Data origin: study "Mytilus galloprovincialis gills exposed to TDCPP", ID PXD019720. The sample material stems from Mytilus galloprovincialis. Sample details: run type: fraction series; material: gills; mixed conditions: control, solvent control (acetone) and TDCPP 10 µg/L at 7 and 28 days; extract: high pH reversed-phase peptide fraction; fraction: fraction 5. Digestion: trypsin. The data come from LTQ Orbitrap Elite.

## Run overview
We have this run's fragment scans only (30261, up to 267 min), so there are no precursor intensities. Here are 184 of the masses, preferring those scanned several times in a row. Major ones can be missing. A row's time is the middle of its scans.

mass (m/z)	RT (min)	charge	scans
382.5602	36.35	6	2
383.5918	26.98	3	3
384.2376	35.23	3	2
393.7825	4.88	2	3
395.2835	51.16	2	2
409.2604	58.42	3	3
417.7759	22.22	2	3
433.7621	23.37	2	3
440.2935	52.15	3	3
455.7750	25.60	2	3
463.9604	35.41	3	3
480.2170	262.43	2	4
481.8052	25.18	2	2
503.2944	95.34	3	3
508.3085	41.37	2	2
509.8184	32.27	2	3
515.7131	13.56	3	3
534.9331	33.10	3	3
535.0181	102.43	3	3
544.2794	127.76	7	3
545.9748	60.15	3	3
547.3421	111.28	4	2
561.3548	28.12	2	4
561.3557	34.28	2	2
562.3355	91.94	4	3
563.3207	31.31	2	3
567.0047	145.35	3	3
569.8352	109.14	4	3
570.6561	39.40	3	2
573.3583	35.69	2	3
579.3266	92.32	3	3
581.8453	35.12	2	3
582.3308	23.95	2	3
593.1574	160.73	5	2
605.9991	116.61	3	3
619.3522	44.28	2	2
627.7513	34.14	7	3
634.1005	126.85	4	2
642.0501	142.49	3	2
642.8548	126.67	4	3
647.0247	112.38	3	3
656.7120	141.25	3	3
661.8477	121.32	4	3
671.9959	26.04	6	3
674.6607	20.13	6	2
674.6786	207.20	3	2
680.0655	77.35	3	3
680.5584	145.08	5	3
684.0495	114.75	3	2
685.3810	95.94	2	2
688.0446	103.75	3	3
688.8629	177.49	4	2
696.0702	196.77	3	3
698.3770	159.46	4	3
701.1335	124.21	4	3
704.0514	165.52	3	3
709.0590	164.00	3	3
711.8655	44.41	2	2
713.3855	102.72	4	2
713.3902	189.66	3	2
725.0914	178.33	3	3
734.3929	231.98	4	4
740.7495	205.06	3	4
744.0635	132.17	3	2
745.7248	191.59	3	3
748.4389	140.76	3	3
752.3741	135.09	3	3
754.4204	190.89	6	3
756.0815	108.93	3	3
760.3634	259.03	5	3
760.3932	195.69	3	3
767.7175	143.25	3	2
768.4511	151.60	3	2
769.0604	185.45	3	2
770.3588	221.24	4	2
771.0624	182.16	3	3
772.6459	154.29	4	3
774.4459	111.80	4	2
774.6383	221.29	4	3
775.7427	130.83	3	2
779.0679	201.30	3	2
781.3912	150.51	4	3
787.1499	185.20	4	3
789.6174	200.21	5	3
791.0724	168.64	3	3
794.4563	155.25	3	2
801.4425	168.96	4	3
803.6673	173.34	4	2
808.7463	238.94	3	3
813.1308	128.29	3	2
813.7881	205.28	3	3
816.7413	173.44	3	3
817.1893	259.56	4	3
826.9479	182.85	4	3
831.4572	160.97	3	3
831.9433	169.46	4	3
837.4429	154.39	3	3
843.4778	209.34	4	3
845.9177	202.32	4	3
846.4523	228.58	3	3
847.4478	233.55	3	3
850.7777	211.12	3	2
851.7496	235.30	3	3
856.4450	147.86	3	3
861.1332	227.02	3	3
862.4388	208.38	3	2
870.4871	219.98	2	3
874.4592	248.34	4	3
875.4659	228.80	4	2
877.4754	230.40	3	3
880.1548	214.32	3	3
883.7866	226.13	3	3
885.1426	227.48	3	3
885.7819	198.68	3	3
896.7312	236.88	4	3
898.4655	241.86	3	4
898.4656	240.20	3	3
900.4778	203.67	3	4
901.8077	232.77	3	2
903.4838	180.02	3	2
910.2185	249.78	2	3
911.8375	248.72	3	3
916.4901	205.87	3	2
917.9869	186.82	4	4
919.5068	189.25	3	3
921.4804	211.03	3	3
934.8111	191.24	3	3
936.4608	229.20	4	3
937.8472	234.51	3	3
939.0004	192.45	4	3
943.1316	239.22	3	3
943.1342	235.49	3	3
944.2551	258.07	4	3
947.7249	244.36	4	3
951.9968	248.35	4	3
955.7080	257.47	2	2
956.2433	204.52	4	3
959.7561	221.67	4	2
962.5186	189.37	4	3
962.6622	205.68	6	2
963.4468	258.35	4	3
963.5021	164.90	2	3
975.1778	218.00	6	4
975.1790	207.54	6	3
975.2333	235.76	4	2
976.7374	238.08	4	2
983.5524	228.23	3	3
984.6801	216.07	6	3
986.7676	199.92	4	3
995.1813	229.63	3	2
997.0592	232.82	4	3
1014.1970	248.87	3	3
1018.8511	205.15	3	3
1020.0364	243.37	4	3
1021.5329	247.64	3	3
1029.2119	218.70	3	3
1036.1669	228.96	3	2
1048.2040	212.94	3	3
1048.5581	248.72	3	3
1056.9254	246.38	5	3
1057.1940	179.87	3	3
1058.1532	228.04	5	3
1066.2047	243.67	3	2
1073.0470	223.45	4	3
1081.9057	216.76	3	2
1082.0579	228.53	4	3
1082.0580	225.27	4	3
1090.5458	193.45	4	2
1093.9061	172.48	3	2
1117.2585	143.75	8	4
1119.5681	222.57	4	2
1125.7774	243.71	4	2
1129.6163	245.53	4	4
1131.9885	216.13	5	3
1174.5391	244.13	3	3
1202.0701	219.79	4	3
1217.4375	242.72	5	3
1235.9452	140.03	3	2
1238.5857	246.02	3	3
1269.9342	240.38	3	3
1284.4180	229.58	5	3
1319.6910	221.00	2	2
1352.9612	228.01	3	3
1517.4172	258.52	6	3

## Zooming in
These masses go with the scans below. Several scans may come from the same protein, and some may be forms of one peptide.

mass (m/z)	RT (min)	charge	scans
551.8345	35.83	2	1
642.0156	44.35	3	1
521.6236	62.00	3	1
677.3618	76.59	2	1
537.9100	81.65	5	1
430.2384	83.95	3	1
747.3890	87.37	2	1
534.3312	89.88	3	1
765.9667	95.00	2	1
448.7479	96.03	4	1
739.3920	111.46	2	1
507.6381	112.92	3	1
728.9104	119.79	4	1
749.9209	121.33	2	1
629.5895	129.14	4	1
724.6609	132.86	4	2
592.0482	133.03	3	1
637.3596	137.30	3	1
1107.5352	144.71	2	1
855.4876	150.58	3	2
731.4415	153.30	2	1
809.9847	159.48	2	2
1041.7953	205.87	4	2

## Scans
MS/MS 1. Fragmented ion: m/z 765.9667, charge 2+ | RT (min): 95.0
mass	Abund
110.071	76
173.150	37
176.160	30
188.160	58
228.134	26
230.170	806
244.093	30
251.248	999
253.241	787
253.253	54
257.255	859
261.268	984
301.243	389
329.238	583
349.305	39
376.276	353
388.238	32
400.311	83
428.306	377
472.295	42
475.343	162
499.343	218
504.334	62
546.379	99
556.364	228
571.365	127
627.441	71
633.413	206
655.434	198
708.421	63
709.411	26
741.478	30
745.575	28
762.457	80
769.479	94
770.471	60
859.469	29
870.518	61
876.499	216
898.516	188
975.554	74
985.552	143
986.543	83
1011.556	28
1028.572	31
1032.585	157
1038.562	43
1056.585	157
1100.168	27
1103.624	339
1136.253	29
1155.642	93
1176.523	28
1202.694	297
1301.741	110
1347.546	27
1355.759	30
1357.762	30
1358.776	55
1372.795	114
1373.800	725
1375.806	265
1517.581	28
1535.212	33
Assigned peaks: 228.134 [int(VAG)] | 230.170 [tag ion] | 244.093 [int(NE)] | 301.243 [a1] | 329.238 [b1] | 376.276 [y1] | 400.311 [a2] | 428.306 [b2] | 475.343 [y2] | 499.343 [b3] | 546.379 [y3] | 556.364 [b4] | 627.441 [a5] | 633.413 [y4] | 655.434 [b5] | 741.478 [a6] | 762.457 [y5] | 769.479 [b6] | 859.469 [y6-17] | 870.518 [a7] | 876.499 [y6] | 898.516 [b7] | 985.552 [b8] | 1032.585 [y8] | 1056.585 [b9] | 1103.624 [y9] | 1155.642 [b10] | 1202.694 [y10]
Best match: (tmt)-VVAGVNESAVK(tmt)
Confidence: 99%
Alternative assignments: none
From: Long-chain-fatty-acid--CoA ligase (MGAL_10B018154, A0A8B6BMF4)

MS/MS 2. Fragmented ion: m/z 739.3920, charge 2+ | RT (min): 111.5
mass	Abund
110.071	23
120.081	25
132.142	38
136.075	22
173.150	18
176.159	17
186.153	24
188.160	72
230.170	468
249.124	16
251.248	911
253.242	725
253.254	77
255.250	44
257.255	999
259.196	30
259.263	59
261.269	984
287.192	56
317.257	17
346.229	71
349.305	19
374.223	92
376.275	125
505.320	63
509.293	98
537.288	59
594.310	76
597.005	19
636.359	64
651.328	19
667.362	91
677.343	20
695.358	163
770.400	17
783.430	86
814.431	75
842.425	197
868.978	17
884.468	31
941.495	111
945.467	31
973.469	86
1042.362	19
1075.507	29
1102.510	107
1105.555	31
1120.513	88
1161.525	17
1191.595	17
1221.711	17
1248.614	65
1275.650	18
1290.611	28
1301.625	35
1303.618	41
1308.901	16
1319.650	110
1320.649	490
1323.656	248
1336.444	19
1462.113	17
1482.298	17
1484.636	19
Assigned peaks: 120.081 [F immonium] | 136.075 [Y immonium] | 230.170 [tag ion] | 259.196 [a1] | 287.192 [b1] | 346.229 [a2] | 374.223 [b2] | 376.275 [y1] | 505.320 [y2] | 509.293 [a3] | 537.288 [b3] | 594.310 [b4] | 636.359 [y3] | 667.362 [a5] | 677.343 [b5-18] | 695.358 [b5] | 783.430 [y4] | 814.431 [a6] | 842.425 [b6] | 884.468 [y5] | 941.495 [y6] | 945.467 [a7] | 973.469 [b7] | 1102.510 [b8] | 1191.595 [y8]
Best match: (tmt)-GSYGTFMEK(tmt)
Confidence: 99%
Alternative assignments: none
From: glutamine--fructose-6-phosphate transaminase (isomerizing) (MGAL_10B021185, A0A8B6EZL0)

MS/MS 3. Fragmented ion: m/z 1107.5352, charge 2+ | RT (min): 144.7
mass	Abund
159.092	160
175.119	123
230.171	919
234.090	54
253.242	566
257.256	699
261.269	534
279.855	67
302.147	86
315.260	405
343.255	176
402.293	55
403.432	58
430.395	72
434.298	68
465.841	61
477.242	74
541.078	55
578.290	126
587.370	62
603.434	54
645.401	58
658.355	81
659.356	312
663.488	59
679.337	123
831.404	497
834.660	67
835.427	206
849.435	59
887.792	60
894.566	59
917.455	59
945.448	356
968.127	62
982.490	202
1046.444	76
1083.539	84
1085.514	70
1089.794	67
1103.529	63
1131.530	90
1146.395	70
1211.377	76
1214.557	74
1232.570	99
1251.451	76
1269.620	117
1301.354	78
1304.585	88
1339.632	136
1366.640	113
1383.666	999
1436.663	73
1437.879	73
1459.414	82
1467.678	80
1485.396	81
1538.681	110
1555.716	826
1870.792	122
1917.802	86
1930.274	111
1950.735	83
Assigned peaks: 159.092 [W immonium] | 175.119 [y1] | 230.171 [tag ion] | 302.147 [y3-17] | 315.260 [a1] | 343.255 [b1] | 402.293 [a2] | 477.242 [y5] | 578.290 [y6] | 659.356 [b4] | 679.337 [y7] | 831.404 [b6] | 835.427 [y9] | 917.455 [a7] | 945.448 [b7] | 982.490 [y10] | 1083.539 [y11] | 1103.529 [a8] | 1131.530 [b8] | 1214.557 [b9-18] | 1232.570 [b9] | 1269.620 [y12] | 1366.640 [y13-17] | 1383.666 [y13] | 1436.663 [b11] | 1538.681 [y15-17] | 1555.716 [y15]
Best match: (tmt)-ISNDGDNWTFGVTTSAGSR
Confidence: 99%
Alternative assignments: none
From: Uncharacterized protein (MGAL_10B036217, A0A8B6EYQ6)

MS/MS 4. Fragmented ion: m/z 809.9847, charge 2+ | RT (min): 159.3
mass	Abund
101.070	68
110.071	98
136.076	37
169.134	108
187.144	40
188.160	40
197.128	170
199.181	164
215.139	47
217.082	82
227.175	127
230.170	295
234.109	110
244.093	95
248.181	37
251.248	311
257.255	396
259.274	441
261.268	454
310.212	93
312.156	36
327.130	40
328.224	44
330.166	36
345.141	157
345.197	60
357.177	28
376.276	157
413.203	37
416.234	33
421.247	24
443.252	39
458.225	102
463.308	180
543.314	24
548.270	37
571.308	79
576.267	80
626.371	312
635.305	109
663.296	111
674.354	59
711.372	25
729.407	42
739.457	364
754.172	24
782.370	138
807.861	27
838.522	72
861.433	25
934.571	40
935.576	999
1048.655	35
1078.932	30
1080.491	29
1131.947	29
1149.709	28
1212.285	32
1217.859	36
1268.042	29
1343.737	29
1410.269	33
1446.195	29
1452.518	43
Assigned peaks: 101.070 [Q immonium] | 136.076 [Y immonium] | 199.181 [a2] | 227.175 [b2] | 230.170 [tag ion] | 310.212 [b3-18] | 312.156 [int(LTD-18)] | 327.130 [int(TDQ-18)] | 328.224 [b3] | 330.166 [int(LTD)] | 345.141 [int(TDQ)] | 357.177 [int(DQI)] | 376.276 [y1] | 443.252 [b4] | 458.225 [int(LTDQ)] | 463.308 [y2] | 543.314 [a5] | 571.308 [b5] | 626.371 [y3] | 739.457 [y4] | 838.522 [y5] | 935.576 [y6] | 1048.655 [y7]
Best match: LLTDQIPVLYSK(tmt)
Confidence: 99%
Alternative assignments: none
From: glutamine--fructose-6-phosphate transaminase (isomerizing) (MGAL_10B021185, A0A8B6EZL0)

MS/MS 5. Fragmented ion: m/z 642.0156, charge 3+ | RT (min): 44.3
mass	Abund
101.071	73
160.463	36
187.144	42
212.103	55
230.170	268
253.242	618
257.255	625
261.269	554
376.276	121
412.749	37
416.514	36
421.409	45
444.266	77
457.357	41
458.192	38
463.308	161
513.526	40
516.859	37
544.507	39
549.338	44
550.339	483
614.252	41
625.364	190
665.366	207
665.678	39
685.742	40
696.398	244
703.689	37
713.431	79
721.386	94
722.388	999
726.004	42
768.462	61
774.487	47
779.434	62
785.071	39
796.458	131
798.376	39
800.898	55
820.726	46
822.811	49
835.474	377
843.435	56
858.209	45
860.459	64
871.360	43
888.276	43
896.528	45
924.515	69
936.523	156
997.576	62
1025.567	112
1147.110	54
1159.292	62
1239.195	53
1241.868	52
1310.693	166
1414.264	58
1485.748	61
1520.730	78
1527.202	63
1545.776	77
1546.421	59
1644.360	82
Assigned peaks: 101.071 [Q immonium] | 230.170 [tag ion] | 376.276 [y1] | 463.308 [y2] | 550.339 [y3] | 625.364 [b3-17] | 665.366 [y4] | 696.398 [b4-17] | 713.431 [b4] | 722.388 [y5] | 796.458 [b5-64] | 835.474 [y6] | 843.435 [b5-17] | 860.459 [b5] | 924.515 [b6-64] | 936.523 [y7] | 1025.567 [b7-64] | 1310.693 [b10-64]
Best match: (tmt)-RQQAM(ox)QTLGDSSK(tmt)
Confidence: 99%
Alternative assignments: none
From: Uncharacterized protein (MGAL_10B036217, A0A8B6EYQ6)

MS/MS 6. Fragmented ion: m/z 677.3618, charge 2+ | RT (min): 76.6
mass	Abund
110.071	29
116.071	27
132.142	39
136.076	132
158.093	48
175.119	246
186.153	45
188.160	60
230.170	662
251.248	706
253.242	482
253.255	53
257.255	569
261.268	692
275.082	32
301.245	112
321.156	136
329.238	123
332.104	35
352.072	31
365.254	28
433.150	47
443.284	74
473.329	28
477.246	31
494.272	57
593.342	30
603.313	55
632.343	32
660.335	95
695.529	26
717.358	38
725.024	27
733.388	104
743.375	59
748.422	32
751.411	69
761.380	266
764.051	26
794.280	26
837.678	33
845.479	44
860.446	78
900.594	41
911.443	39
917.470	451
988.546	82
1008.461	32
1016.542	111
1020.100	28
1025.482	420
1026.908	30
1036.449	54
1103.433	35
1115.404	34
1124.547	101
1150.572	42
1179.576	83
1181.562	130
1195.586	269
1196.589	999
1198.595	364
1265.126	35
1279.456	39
Assigned peaks: 136.076 [Y immonium] | 158.093 [y1-17] | 175.119 [y1] | 230.170 [tag ion] | 301.245 [a1] | 321.156 [y2-17] | 329.238 [b1] | 332.104 [int(NC(cam)G)] | 433.150 [int(NC(cam)GT)] | 443.284 [b2] | 477.246 [y4-17] | 494.272 [y4] | 593.342 [y5] | 603.313 [b3] | 632.343 [a4] | 660.335 [b4] | 733.388 [a5] | 743.375 [b5-18] | 751.411 [y7] | 761.380 [b5] | 860.446 [b6] | 911.443 [y8] | 917.470 [b7] | 988.546 [a8] | 1008.461 [y9-17] | 1016.542 [b8] | 1025.482 [y9]
Best match: (tmt)-VNC(cam)GTVGVYR
Confidence: 99%
Alternative assignments: none
From: Aminopeptidase (MGAL_10B019629, A0A8B6D196)

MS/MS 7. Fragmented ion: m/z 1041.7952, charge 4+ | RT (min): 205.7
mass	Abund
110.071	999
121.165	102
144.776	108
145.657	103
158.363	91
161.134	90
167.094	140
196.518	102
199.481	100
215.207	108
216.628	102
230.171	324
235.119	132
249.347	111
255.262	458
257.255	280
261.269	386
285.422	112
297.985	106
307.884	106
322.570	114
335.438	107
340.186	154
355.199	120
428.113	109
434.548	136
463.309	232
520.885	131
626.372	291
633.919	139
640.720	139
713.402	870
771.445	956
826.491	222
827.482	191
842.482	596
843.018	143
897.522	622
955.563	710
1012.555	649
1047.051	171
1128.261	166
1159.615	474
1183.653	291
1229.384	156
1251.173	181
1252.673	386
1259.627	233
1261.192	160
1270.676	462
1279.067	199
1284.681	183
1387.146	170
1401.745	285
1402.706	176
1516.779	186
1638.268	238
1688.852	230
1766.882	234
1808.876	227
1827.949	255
Assigned peaks: 110.071 [H immonium] | 230.171 [tag ion] | 235.119 [int(HP)] | 340.186 [int(PIE)] | 463.309 [y2] | 626.372 [y3] | 713.402 [y4] | 771.445 [b5] | 826.491 [y5] | 842.482 [b6] | 897.522 [y6] | 955.563 [b7] | 1012.555 [y7] | 1159.615 [y8] | 1183.653 [b9] | 1252.673 [b10-18] | 1270.676 [b10] | 1401.745 [y10] | 1516.779 [y11] | 1688.852 [y29-17^2]
Best match: (tmt)-ALELDALNNSHPIEVPVGHPSEVDEIFDAISYSK(tmt)
Confidence: 90%
Alternative assignments: none
From: Aminopeptidase (MGAL_10B019629, A0A8B6D196)

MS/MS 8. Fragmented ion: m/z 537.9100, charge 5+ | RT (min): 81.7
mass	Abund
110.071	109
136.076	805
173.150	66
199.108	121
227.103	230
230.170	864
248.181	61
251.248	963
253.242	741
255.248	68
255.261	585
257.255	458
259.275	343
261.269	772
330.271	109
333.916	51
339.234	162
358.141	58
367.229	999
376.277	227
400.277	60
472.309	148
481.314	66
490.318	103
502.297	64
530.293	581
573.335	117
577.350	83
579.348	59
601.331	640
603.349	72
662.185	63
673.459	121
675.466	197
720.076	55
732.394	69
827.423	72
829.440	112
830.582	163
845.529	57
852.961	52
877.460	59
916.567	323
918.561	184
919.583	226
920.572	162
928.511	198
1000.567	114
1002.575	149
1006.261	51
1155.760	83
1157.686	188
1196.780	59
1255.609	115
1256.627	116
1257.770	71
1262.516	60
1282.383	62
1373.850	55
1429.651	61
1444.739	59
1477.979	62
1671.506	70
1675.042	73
Assigned peaks: 110.071 [H immonium] | 136.076 [Y immonium] | 230.170 [tag ion] | 339.234 [a1] | 358.141 [int(PEM)] | 367.229 [b1] | 376.277 [y1] | 502.297 [a2] | 530.293 [b2] | 573.335 [a3] | 579.348 [y6^2] | 601.331 [b3] | 603.349 [int(MNK(tmt))] | 732.394 [int(EMNK(tmt))] | 827.423 [b5] | 829.440 [int(PEMNK(tmt))] | 830.582 [y3] | 928.511 [int(PEMNK(tmt)V)] | 1157.686 [y6]
Best match: (tmt)-HYAPEMNK(tmt)VPDDPK(tmt)K(tmt)
Confidence: 99%
Alternative assignments: none
From: Uncharacterized protein (MGAL_10B055727, A0A8B6DMB9)

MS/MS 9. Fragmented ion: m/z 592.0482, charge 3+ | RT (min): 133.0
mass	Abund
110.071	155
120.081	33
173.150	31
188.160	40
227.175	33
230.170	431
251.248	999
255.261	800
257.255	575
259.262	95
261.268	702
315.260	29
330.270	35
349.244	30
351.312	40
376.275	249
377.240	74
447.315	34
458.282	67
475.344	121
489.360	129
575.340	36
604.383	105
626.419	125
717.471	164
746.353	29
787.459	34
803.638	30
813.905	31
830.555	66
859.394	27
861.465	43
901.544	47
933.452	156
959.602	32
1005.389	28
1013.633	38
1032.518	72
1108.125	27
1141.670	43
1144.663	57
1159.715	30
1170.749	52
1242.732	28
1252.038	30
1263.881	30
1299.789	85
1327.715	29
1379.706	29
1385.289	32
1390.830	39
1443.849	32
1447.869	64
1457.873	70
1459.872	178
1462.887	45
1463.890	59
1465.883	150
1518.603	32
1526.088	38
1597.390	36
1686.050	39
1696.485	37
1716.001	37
Assigned peaks: 230.170 [tag ion] | 315.260 [a1] | 376.275 [y1] | 458.282 [b2] | 475.344 [y2] | 604.383 [y3] | 717.471 [y4] | 830.555 [y5] | 959.602 [y6] | 1170.749 [b6] | 1299.789 [b7]
Best match: (tmt)-IDK(tmt)ELLEVK(tmt)
Confidence: 90%
Alternative assignments: none
From: Cilia- and flagella-associated protein 58 central coiled coil domain-containing protein (MGAL_10B020598, A0A8B6DMR2)

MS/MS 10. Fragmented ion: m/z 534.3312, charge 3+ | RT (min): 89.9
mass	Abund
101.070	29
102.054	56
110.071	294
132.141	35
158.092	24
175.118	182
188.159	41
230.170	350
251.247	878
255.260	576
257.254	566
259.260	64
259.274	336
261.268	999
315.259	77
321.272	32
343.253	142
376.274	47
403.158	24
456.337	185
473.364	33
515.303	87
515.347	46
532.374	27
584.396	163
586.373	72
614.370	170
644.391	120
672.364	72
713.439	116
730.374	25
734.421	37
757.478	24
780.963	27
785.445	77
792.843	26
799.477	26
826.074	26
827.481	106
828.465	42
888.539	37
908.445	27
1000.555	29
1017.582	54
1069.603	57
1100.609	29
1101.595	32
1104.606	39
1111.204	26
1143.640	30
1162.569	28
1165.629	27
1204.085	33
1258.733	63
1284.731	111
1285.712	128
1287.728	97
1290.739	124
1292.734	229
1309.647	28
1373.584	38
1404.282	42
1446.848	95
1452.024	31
Assigned peaks: 101.070 [Q immonium] | 102.054 [E immonium] | 158.092 [y1-17] | 175.118 [y1] | 230.170 [tag ion] | 315.259 [a1] | 343.253 [b1] | 456.337 [b2] | 515.347 [y2-17] | 532.374 [y2] | 584.396 [b3] | 644.391 [y3-17] | 713.439 [b4] | 757.478 [y4-17] | 827.481 [b5] | 888.539 [y5] | 1000.555 [y6-17] | 1017.582 [y6] | 1069.603 [b7] | 1258.733 [y8]
Best match: (tmt)-LLQENIEK(tmt)R
Confidence: 99%
Alternative assignments: none
From: Uncharacterized protein (MGAL_10B016630, A0A8B6BFP3)

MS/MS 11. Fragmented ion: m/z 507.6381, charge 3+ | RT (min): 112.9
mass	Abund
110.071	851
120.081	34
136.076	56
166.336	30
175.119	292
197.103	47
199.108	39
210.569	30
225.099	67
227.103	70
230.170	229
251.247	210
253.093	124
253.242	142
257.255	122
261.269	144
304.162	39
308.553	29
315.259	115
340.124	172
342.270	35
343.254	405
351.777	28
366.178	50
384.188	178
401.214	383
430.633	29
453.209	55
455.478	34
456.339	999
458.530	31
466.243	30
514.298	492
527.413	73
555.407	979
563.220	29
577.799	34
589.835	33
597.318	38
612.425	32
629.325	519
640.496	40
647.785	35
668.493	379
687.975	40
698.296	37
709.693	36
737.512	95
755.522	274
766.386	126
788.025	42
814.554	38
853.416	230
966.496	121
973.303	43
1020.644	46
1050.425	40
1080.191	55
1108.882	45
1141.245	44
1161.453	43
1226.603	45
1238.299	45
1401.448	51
Assigned peaks: 110.071 [H immonium] | 175.119 [y1] | 197.103 [int(SH-28)] | 199.108 [int(PE-28)] | 225.099 [int(SH)] | 227.103 [int(PE)] | 230.170 [tag ion] | 253.093 [int(HD)] | 304.162 [y2] | 315.259 [a1] | 340.124 [int(SHD)] | 343.254 [b1] | 366.178 [int(HDI)] | 384.188 [y3-17] | 401.214 [y3] | 453.209 [int(ISHD)] | 456.339 [b2] | 514.298 [y4] | 527.413 [a3] | 555.407 [b3] | 589.835 [y10^2] | 629.325 [y5] | 640.496 [a4] | 668.493 [b4] | 737.512 [b5-18] | 755.522 [b5] | 766.386 [y6] | 853.416 [y7] | 966.496 [y8]
Best match: (tmt)-ILVISHDIPER
Confidence: 99%
Alternative assignments: none
From: Uncharacterized protein (MGAL_10B014108, A0A8B6GID5)

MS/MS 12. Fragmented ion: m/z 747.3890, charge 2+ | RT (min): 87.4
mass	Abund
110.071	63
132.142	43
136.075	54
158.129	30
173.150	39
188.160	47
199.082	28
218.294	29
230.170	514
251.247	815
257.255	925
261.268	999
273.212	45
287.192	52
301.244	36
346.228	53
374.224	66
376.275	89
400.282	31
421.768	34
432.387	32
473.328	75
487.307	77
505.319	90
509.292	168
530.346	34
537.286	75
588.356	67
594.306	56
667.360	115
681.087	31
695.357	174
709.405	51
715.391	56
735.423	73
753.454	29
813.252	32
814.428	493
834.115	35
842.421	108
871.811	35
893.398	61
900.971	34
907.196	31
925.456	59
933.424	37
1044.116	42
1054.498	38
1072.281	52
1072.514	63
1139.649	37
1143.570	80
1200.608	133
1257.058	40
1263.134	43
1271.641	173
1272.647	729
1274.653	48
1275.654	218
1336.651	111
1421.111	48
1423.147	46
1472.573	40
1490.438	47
Against scan 2, the neutral mass is about 15.99 Da heavier. Shared peaks include scan 2's b1, b2, b3, b4, b5, b6, y1 and y2.
Assigned peaks: 136.075 [Y immonium] | 230.170 [tag ion] | 287.192 [b1] | 346.228 [a2] | 374.224 [b2] | 376.275 [y1] | 487.307 [y2-18] | 505.319 [y2] | 509.292 [a3] | 537.286 [b3] | 588.356 [y3-64] | 594.306 [b4] | 667.360 [a5] | 695.357 [b5] | 715.391 [prec-64^2] | 735.423 [y4-64] | 814.428 [a6] | 842.421 [b6] | 925.456 [b7-64] | 1054.498 [b8-64]
Best match: (tmt)-GSYGTFM(ox)EK(tmt)
Confidence: 90%
Alternative assignments: none
From: glutamine--fructose-6-phosphate transaminase (isomerizing) (MGAL_10B021185, A0A8B6EZL0)

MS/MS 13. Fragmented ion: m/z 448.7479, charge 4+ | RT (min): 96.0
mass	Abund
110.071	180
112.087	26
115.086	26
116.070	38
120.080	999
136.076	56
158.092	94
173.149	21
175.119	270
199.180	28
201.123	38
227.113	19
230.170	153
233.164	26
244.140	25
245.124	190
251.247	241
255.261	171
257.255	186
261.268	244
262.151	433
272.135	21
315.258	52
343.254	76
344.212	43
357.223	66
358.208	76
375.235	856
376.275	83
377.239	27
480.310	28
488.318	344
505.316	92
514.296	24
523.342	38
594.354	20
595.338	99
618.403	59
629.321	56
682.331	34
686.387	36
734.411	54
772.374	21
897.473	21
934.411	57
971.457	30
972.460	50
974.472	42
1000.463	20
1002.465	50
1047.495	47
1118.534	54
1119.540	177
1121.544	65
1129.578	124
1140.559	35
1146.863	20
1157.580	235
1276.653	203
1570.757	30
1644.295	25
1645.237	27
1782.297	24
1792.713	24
Assigned peaks: 110.071 [H immonium] | 112.087 [R-17 immonium] | 120.080 [F immonium] | 136.076 [Y immonium] | 158.092 [y1-17] | 175.119 [y1] | 201.123 [int(LS)] | 230.170 [tag ion] | 244.140 [y2-18] | 245.124 [y2-17] | 262.151 [y2] | 272.135 [int(DR)] | 315.258 [a1] | 343.254 [b1] | 357.223 [y3-18] | 358.208 [y3-17] | 375.235 [y3] | 480.310 [b2] | 488.318 [y4] | 595.338 [b3] | 734.411 [b4-17] | 897.473 [b5-17] | 1140.559 [b8-17] | 1157.580 [b8]
Best match: (tmt)-LHDRYEGGFLLSR
Confidence: 99%
Alternative assignments: none
From: Aminopeptidase (MGAL_10B019629, A0A8B6D196)

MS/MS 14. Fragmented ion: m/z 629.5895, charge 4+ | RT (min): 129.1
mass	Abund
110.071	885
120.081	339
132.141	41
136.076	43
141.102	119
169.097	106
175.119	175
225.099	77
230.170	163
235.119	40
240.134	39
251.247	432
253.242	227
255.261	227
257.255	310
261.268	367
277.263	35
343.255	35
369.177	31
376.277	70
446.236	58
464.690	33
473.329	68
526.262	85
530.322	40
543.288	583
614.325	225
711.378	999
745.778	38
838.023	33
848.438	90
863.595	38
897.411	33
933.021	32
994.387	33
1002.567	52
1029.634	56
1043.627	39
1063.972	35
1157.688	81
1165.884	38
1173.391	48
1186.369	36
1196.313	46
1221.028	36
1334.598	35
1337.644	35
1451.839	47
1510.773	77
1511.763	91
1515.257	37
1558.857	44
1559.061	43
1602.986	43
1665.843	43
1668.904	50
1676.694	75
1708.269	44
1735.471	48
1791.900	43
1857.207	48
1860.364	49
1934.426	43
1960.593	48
Assigned peaks: 110.071 [H immonium] | 120.081 [F immonium] | 141.102 [int(PA-28)] | 169.097 [int(PA)] | 175.119 [y1] | 230.170 [tag ion] | 235.119 [int(HP)] | 240.134 [int(APA)] | 369.177 [int(PAAE)] | 446.236 [y4] | 526.262 [y5-17] | 543.288 [y5] | 614.325 [y6] | 711.378 [y7] | 848.438 [y8] | 1029.634 [b5] | 1157.688 [b6] | 1451.839 [b8]
Best match: (tmt)-AK(tmt)EIEQFFTDHPAPAAER
Confidence: 99%
Alternative assignments: none
From: Aminopeptidase (MGAL_10B019629, A0A8B6D196)

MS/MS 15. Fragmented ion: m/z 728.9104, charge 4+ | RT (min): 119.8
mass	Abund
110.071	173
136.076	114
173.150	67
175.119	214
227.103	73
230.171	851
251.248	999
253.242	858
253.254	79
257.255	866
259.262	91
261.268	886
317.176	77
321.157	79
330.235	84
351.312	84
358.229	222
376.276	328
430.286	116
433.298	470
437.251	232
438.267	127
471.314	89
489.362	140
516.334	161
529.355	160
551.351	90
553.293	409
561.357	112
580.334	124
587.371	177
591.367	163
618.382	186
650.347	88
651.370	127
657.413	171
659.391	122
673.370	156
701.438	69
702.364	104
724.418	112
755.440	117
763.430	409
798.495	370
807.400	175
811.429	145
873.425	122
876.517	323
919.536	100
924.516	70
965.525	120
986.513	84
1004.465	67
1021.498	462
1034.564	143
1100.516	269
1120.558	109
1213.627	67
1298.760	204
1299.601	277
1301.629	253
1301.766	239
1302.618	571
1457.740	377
Assigned peaks: 110.071 [H immonium] | 230.171 [tag ion] | 376.276 [y1] | 433.298 [y2] | 516.334 [y3-64] | 553.293 [b3] | 580.334 [y3] | 587.371 [y4-64] | 650.347 [b4] | 651.370 [y4] | 763.430 [b5] | 876.517 [b6]
Best match: (tmt)-HGEPILILNK(tmt)DDVETQAM(ox)GK(tmt) isolated at M+1
Confidence: 90%
Alternative assignments: none
From: glutamine--fructose-6-phosphate transaminase (isomerizing) (MGAL_10B021185, A0A8B6EZL0)

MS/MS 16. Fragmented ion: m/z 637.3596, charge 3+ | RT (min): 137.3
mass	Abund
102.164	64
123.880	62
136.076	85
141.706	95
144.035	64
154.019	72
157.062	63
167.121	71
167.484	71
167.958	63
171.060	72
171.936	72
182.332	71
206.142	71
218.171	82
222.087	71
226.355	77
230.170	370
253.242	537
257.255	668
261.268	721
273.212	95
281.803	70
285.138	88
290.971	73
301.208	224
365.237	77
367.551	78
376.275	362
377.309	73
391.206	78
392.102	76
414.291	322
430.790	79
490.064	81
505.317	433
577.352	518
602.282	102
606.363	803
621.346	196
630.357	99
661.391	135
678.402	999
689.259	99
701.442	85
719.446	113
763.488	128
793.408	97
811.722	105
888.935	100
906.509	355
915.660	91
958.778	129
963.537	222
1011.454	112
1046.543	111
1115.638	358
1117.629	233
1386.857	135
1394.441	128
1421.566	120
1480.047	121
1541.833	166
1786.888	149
Assigned peaks: 136.076 [Y immonium] | 230.170 [tag ion] | 273.212 [a1] | 301.208 [b1] | 376.275 [y1] | 414.291 [b2] | 505.317 [y2] | 577.352 [b3] | 606.363 [y3] | 678.402 [b4] | 701.442 [y4-18] | 719.446 [y4] | 906.509 [b6] | 963.537 [b7]
Best match: (tmt)-ALYTLDGNNLTEK(tmt)
Confidence: 99%
Alternative assignments: none
From: Uncharacterized protein (MGAL_10B036217, A0A8B6EYQ6)

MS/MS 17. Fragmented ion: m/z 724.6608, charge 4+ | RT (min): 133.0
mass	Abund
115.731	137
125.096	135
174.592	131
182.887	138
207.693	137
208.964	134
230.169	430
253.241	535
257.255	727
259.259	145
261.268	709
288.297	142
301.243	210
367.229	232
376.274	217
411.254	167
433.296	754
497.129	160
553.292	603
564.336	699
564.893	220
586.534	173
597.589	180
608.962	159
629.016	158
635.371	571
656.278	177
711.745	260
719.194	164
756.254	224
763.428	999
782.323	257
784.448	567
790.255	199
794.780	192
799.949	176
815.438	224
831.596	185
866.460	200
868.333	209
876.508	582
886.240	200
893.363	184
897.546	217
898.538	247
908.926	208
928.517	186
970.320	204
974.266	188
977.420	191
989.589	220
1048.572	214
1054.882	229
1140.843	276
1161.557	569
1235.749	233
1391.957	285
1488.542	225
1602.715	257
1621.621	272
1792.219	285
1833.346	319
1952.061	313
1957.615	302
Assigned peaks: 230.169 [tag ion] | 367.229 [b1] | 376.274 [y1] | 433.296 [y2] | 553.292 [b3] | 564.336 [y3] | 635.371 [y4] | 763.428 [b5] | 876.508 [b6] | 989.589 [b7]
Best match: (tmt)-HGEPILILNK(tmt)DDVETQAMGK(tmt)
Confidence: 99%
Alternative assignments: none
From: glutamine--fructose-6-phosphate transaminase (isomerizing) (MGAL_10B021185, A0A8B6EZL0)

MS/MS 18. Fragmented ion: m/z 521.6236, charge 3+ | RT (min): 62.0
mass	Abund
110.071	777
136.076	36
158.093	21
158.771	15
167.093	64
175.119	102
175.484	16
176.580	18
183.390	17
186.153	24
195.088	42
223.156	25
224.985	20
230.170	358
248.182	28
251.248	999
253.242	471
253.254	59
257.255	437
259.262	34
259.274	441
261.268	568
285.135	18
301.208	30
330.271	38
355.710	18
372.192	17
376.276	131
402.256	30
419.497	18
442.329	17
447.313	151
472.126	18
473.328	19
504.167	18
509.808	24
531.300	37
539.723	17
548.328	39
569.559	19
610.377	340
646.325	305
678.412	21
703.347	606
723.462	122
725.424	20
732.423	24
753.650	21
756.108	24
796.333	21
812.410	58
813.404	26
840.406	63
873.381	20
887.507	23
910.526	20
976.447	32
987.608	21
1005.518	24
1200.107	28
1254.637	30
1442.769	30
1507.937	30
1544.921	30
Assigned peaks: 110.071 [H immonium] | 136.076 [Y immonium] | 230.170 [tag ion] | 301.208 [b1] | 376.276 [y1] | 402.256 [b2] | 447.313 [y2] | 531.300 [b3] | 610.377 [y3] | 646.325 [b4] | 703.347 [b5] | 723.462 [y4] | 812.410 [a6] | 840.406 [b6]
Best match: (tmt)-ATEDGHIYAK(tmt)
Confidence: 99%
Alternative assignments: none
From: Uncharacterized protein (MGAL_10B042154, A0A8B6FP06)

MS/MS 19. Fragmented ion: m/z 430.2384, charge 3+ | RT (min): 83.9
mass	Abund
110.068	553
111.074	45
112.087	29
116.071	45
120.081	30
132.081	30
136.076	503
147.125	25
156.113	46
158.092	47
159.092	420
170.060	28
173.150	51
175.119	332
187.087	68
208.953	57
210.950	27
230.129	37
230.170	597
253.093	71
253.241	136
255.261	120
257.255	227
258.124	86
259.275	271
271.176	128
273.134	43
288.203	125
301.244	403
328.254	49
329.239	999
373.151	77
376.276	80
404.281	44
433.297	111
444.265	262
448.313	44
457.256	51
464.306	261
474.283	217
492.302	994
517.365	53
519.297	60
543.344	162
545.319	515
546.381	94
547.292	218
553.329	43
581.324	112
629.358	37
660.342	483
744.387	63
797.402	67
Assigned peaks: 112.087 [R-17 immonium] | 136.076 [Y immonium] | 158.092 [y1-17] | 159.092 [W immonium] | 175.119 [y1] | 230.129 [int(AW-28)] | 230.170 [tag ion] | 253.093 [int(HD)] | 258.124 [int(AW)] | 271.176 [y2-17] | 288.203 [y2] | 301.244 [a1] | 329.239 [b1] | 373.151 [int(DAW)] | 457.256 [y3-17] | 464.306 [a2] | 474.283 [y3] | 492.302 [b2] | 545.319 [y4] | 629.358 [b3] | 660.342 [y5] | 744.387 [b4] | 797.402 [y6]
Best match: (tmt)-VYHDAWIR
Confidence: 99%
Alternative assignments: none
From: Uncharacterized protein (MGAL_10B042154, A0A8B6FP06)

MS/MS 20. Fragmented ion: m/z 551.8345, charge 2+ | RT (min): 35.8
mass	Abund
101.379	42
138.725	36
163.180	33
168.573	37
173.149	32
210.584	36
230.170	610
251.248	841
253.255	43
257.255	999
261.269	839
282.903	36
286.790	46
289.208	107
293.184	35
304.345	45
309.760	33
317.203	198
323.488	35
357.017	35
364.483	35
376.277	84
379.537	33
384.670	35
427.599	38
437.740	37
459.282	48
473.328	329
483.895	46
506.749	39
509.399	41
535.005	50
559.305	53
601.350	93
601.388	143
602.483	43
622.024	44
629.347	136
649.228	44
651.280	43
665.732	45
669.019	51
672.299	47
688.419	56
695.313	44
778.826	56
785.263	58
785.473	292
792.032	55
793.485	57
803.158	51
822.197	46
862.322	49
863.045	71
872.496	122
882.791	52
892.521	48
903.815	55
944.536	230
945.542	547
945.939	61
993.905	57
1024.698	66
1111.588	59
Assigned peaks: 230.170 [tag ion] | 289.208 [a1] | 317.203 [b1] | 376.277 [y1] | 473.328 [y2] | 601.350 [a5] | 629.347 [b5] | 688.419 [y5] | 785.473 [y6]
Best match: (tmt)-SPGGTPK(tmt) isolated at M+1
Confidence: 90%
Alternative assignments: none
From: Centrosomal protein CEP110 (MGAL_10B064391, A0A8B6HBE3)

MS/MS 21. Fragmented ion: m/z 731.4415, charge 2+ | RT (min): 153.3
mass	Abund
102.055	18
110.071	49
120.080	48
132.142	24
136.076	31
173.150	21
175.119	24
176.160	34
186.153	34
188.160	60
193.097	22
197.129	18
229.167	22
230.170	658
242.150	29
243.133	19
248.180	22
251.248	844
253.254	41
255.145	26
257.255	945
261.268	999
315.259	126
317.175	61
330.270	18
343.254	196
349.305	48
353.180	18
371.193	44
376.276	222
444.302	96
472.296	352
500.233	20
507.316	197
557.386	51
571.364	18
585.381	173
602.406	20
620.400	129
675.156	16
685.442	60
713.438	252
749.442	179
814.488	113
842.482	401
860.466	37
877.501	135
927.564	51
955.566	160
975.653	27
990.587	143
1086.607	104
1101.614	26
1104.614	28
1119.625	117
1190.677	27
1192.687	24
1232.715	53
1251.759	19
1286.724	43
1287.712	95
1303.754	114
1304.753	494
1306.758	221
Assigned peaks: 102.055 [E immonium] | 230.170 [tag ion] | 315.259 [a1] | 343.254 [b1] | 353.180 [int(ELQ-18)] | 371.193 [int(ELQ)] | 376.276 [y1] | 444.302 [a2] | 472.296 [b2] | 500.233 [int(ELQE)] | 507.316 [y2] | 557.386 [a3] | 585.381 [b3] | 620.400 [y3] | 685.442 [a4] | 713.438 [b4] | 749.442 [y4] | 814.488 [a5] | 842.482 [b5] | 877.501 [y5] | 927.564 [a6] | 955.566 [b6] | 990.587 [y6] | 1086.607 [b7] | 1101.614 [y7-18] | 1119.625 [y7]
Best match: (tmt)-LELQEIMK(tmt)
Confidence: 99%
Alternative assignments: none
From: glutamine--fructose-6-phosphate transaminase (isomerizing) (MGAL_10B021185, A0A8B6EZL0)

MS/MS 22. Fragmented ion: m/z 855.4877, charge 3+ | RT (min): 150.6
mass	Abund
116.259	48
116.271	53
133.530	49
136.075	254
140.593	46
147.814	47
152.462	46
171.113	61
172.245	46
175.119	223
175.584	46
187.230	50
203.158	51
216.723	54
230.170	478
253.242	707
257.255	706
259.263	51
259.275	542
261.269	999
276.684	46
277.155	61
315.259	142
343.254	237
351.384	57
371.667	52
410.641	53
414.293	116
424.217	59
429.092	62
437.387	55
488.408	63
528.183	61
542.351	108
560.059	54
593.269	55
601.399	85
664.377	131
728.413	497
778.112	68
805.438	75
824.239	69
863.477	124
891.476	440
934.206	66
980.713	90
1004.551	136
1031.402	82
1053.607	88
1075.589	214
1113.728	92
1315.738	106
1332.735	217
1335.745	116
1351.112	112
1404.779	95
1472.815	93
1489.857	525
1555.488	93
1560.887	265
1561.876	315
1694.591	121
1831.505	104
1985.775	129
Assigned peaks: 136.075 [Y immonium] | 175.119 [y1] | 230.170 [tag ion] | 315.259 [a1] | 343.254 [b1] | 414.293 [b2] | 542.351 [b3] | 664.377 [y5] | 728.413 [b5] | 863.477 [a6] | 891.476 [b6] | 1004.551 [b7] | 1075.589 [b8] | 1489.857 [y10] | 1560.887 [y11]
Best match: (tmt)-LAQGEYIAPEK(tmt)IENIYVR
Confidence: 99%
Alternative assignments: none
From: Long-chain-fatty-acid--CoA ligase (MGAL_10B018154, A0A8B6BMF4)

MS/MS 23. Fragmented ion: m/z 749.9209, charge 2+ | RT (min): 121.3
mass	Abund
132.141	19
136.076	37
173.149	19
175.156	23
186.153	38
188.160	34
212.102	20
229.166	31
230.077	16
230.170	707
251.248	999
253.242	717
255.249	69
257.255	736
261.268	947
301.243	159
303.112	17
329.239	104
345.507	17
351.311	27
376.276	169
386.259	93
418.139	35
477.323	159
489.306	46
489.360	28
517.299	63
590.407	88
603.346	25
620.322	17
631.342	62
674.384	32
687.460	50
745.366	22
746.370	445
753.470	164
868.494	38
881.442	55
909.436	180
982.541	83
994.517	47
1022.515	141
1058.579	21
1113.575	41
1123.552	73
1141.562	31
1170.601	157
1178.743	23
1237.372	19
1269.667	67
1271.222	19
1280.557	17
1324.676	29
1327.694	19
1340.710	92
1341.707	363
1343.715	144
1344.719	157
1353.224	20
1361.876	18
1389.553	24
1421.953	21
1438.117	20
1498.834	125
Assigned peaks: 136.076 [Y immonium] | 230.170 [tag ion] | 301.243 [a1] | 303.112 [int(GMN)] | 329.239 [b1] | 376.276 [y1] | 386.259 [b2] | 418.139 [int(GMND)] | 477.323 [y2] | 489.306 [a3] | 517.299 [b3] | 590.407 [y3] | 603.346 [a4] | 631.342 [b4] | 746.370 [b5] | 753.470 [y4] | 868.494 [y5] | 881.442 [a6] | 909.436 [b6] | 982.541 [y6] | 994.517 [a7] | 1022.515 [b7] | 1113.575 [y7] | 1170.601 [y8] | 1498.834 [prec]
Best match: (tmt)-VGMNDYLTK(tmt)
Confidence: 99%
Alternative assignments: none
From: Aminopeptidase (MGAL_10B019629, A0A8B6D196)

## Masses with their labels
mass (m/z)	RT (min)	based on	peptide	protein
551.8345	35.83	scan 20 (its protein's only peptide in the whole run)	(tmt)-SPGGTPK(tmt) isolated at M+1	Centrosomal protein CEP110 (A0A8B6HBE3) (rests on one peptide)
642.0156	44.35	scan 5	(tmt)-RQQAM(ox)QTLGDSSK(tmt)	Uncharacterized protein (A0A8B6EYQ6)
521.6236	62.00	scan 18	(tmt)-ATEDGHIYAK(tmt)	Uncharacterized protein (A0A8B6FP06)
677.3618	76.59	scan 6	(tmt)-VNC(cam)GTVGVYR	Aminopeptidase (A0A8B6D196)
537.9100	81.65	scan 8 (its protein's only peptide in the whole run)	(tmt)-HYAPEMNK(tmt)VPDDPK(tmt)K(tmt)	Uncharacterized protein (A0A8B6DMB9) (rests on one peptide)
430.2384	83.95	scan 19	(tmt)-VYHDAWIR	Uncharacterized protein (A0A8B6FP06)
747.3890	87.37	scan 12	(tmt)-GSYGTFM(ox)EK(tmt)	glutamine--fructose-6-phosphate transaminase (isomerizing) (A0A8B6EZL0)
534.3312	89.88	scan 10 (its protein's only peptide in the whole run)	(tmt)-LLQENIEK(tmt)R	Uncharacterized protein (A0A8B6BFP3) (rests on one peptide)
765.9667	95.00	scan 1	(tmt)-VVAGVNESAVK(tmt)	Long-chain-fatty-acid--CoA ligase (A0A8B6BMF4)
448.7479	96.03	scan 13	(tmt)-LHDRYEGGFLLSR	Aminopeptidase (A0A8B6D196)
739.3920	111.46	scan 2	(tmt)-GSYGTFMEK(tmt)	glutamine--fructose-6-phosphate transaminase (isomerizing) (A0A8B6EZL0)
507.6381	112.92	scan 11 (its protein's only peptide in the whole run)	(tmt)-ILVISHDIPER	Uncharacterized protein (A0A8B6GID5) (rests on one peptide)
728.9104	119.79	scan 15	(tmt)-HGEPILILNK(tmt)DDVETQAM(ox)GK(tmt) isolated at M+1	glutamine--fructose-6-phosphate transaminase (isomerizing) (A0A8B6EZL0)
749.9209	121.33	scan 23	(tmt)-VGMNDYLTK(tmt)	Aminopeptidase (A0A8B6D196)
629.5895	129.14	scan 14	(tmt)-AK(tmt)EIEQFFTDHPAPAAER	Aminopeptidase (A0A8B6D196)
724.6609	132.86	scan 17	(tmt)-HGEPILILNK(tmt)DDVETQAMGK(tmt)	glutamine--fructose-6-phosphate transaminase (isomerizing) (A0A8B6EZL0)
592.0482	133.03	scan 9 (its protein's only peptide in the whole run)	(tmt)-IDK(tmt)ELLEVK(tmt)	Cilia- and flagella-associated protein 58 central coiled coil domain-containing protein (A0A8B6DMR2) (rests on one peptide)
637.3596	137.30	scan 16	(tmt)-ALYTLDGNNLTEK(tmt)	Uncharacterized protein (A0A8B6EYQ6)
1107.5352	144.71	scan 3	(tmt)-ISNDGDNWTFGVTTSAGSR	Uncharacterized protein (A0A8B6EYQ6)
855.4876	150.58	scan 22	(tmt)-LAQGEYIAPEK(tmt)IENIYVR	Long-chain-fatty-acid--CoA ligase (A0A8B6BMF4)
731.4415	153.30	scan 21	(tmt)-LELQEIMK(tmt)	glutamine--fructose-6-phosphate transaminase (isomerizing) (A0A8B6EZL0)
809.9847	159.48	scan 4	LLTDQIPVLYSK(tmt)	glutamine--fructose-6-phosphate transaminase (isomerizing) (A0A8B6EZL0)
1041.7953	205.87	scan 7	(tmt)-ALELDALNNSHPIEVPVGHPSEVDEIFDAISYSK(tmt)	Aminopeptidase (A0A8B6D196)

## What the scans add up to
- Scans 1 and 22: 2 peptides of Long-chain-fatty-acid--CoA ligase (MGAL_10B018154, A0A8B6BMF4). These scans cover residues 361-371 and 547-564 of its 625 residues.
- Scans 2, 4, 12, 15, 17 and 21: 4 peptides of glutamine--fructose-6-phosphate transaminase (isomerizing) (MGAL_10B021185, A0A8B6EZL0). These scans cover residues 49-60, 160-176 and 462-481 of its 530 residues.
- Scans 3, 5 and 16: 3 peptides of Uncharacterized protein (MGAL_10B036217, A0A8B6EYQ6). These scans cover residues 30-42, 47-65 and 87-99 of its 136 residues.
- Scans 6, 7, 13, 14 and 23: 5 peptides of Aminopeptidase (MGAL_10B019629, A0A8B6D196). These scans cover residues 434-467, 486-494, 608-617, 863-875 and 890-907 of its 939 residues.
- Scans 18 and 19: 2 peptides of Uncharacterized protein (MGAL_10B042154, A0A8B6FP06). These scans cover residues 352-359 and 523-532 of its 617 residues.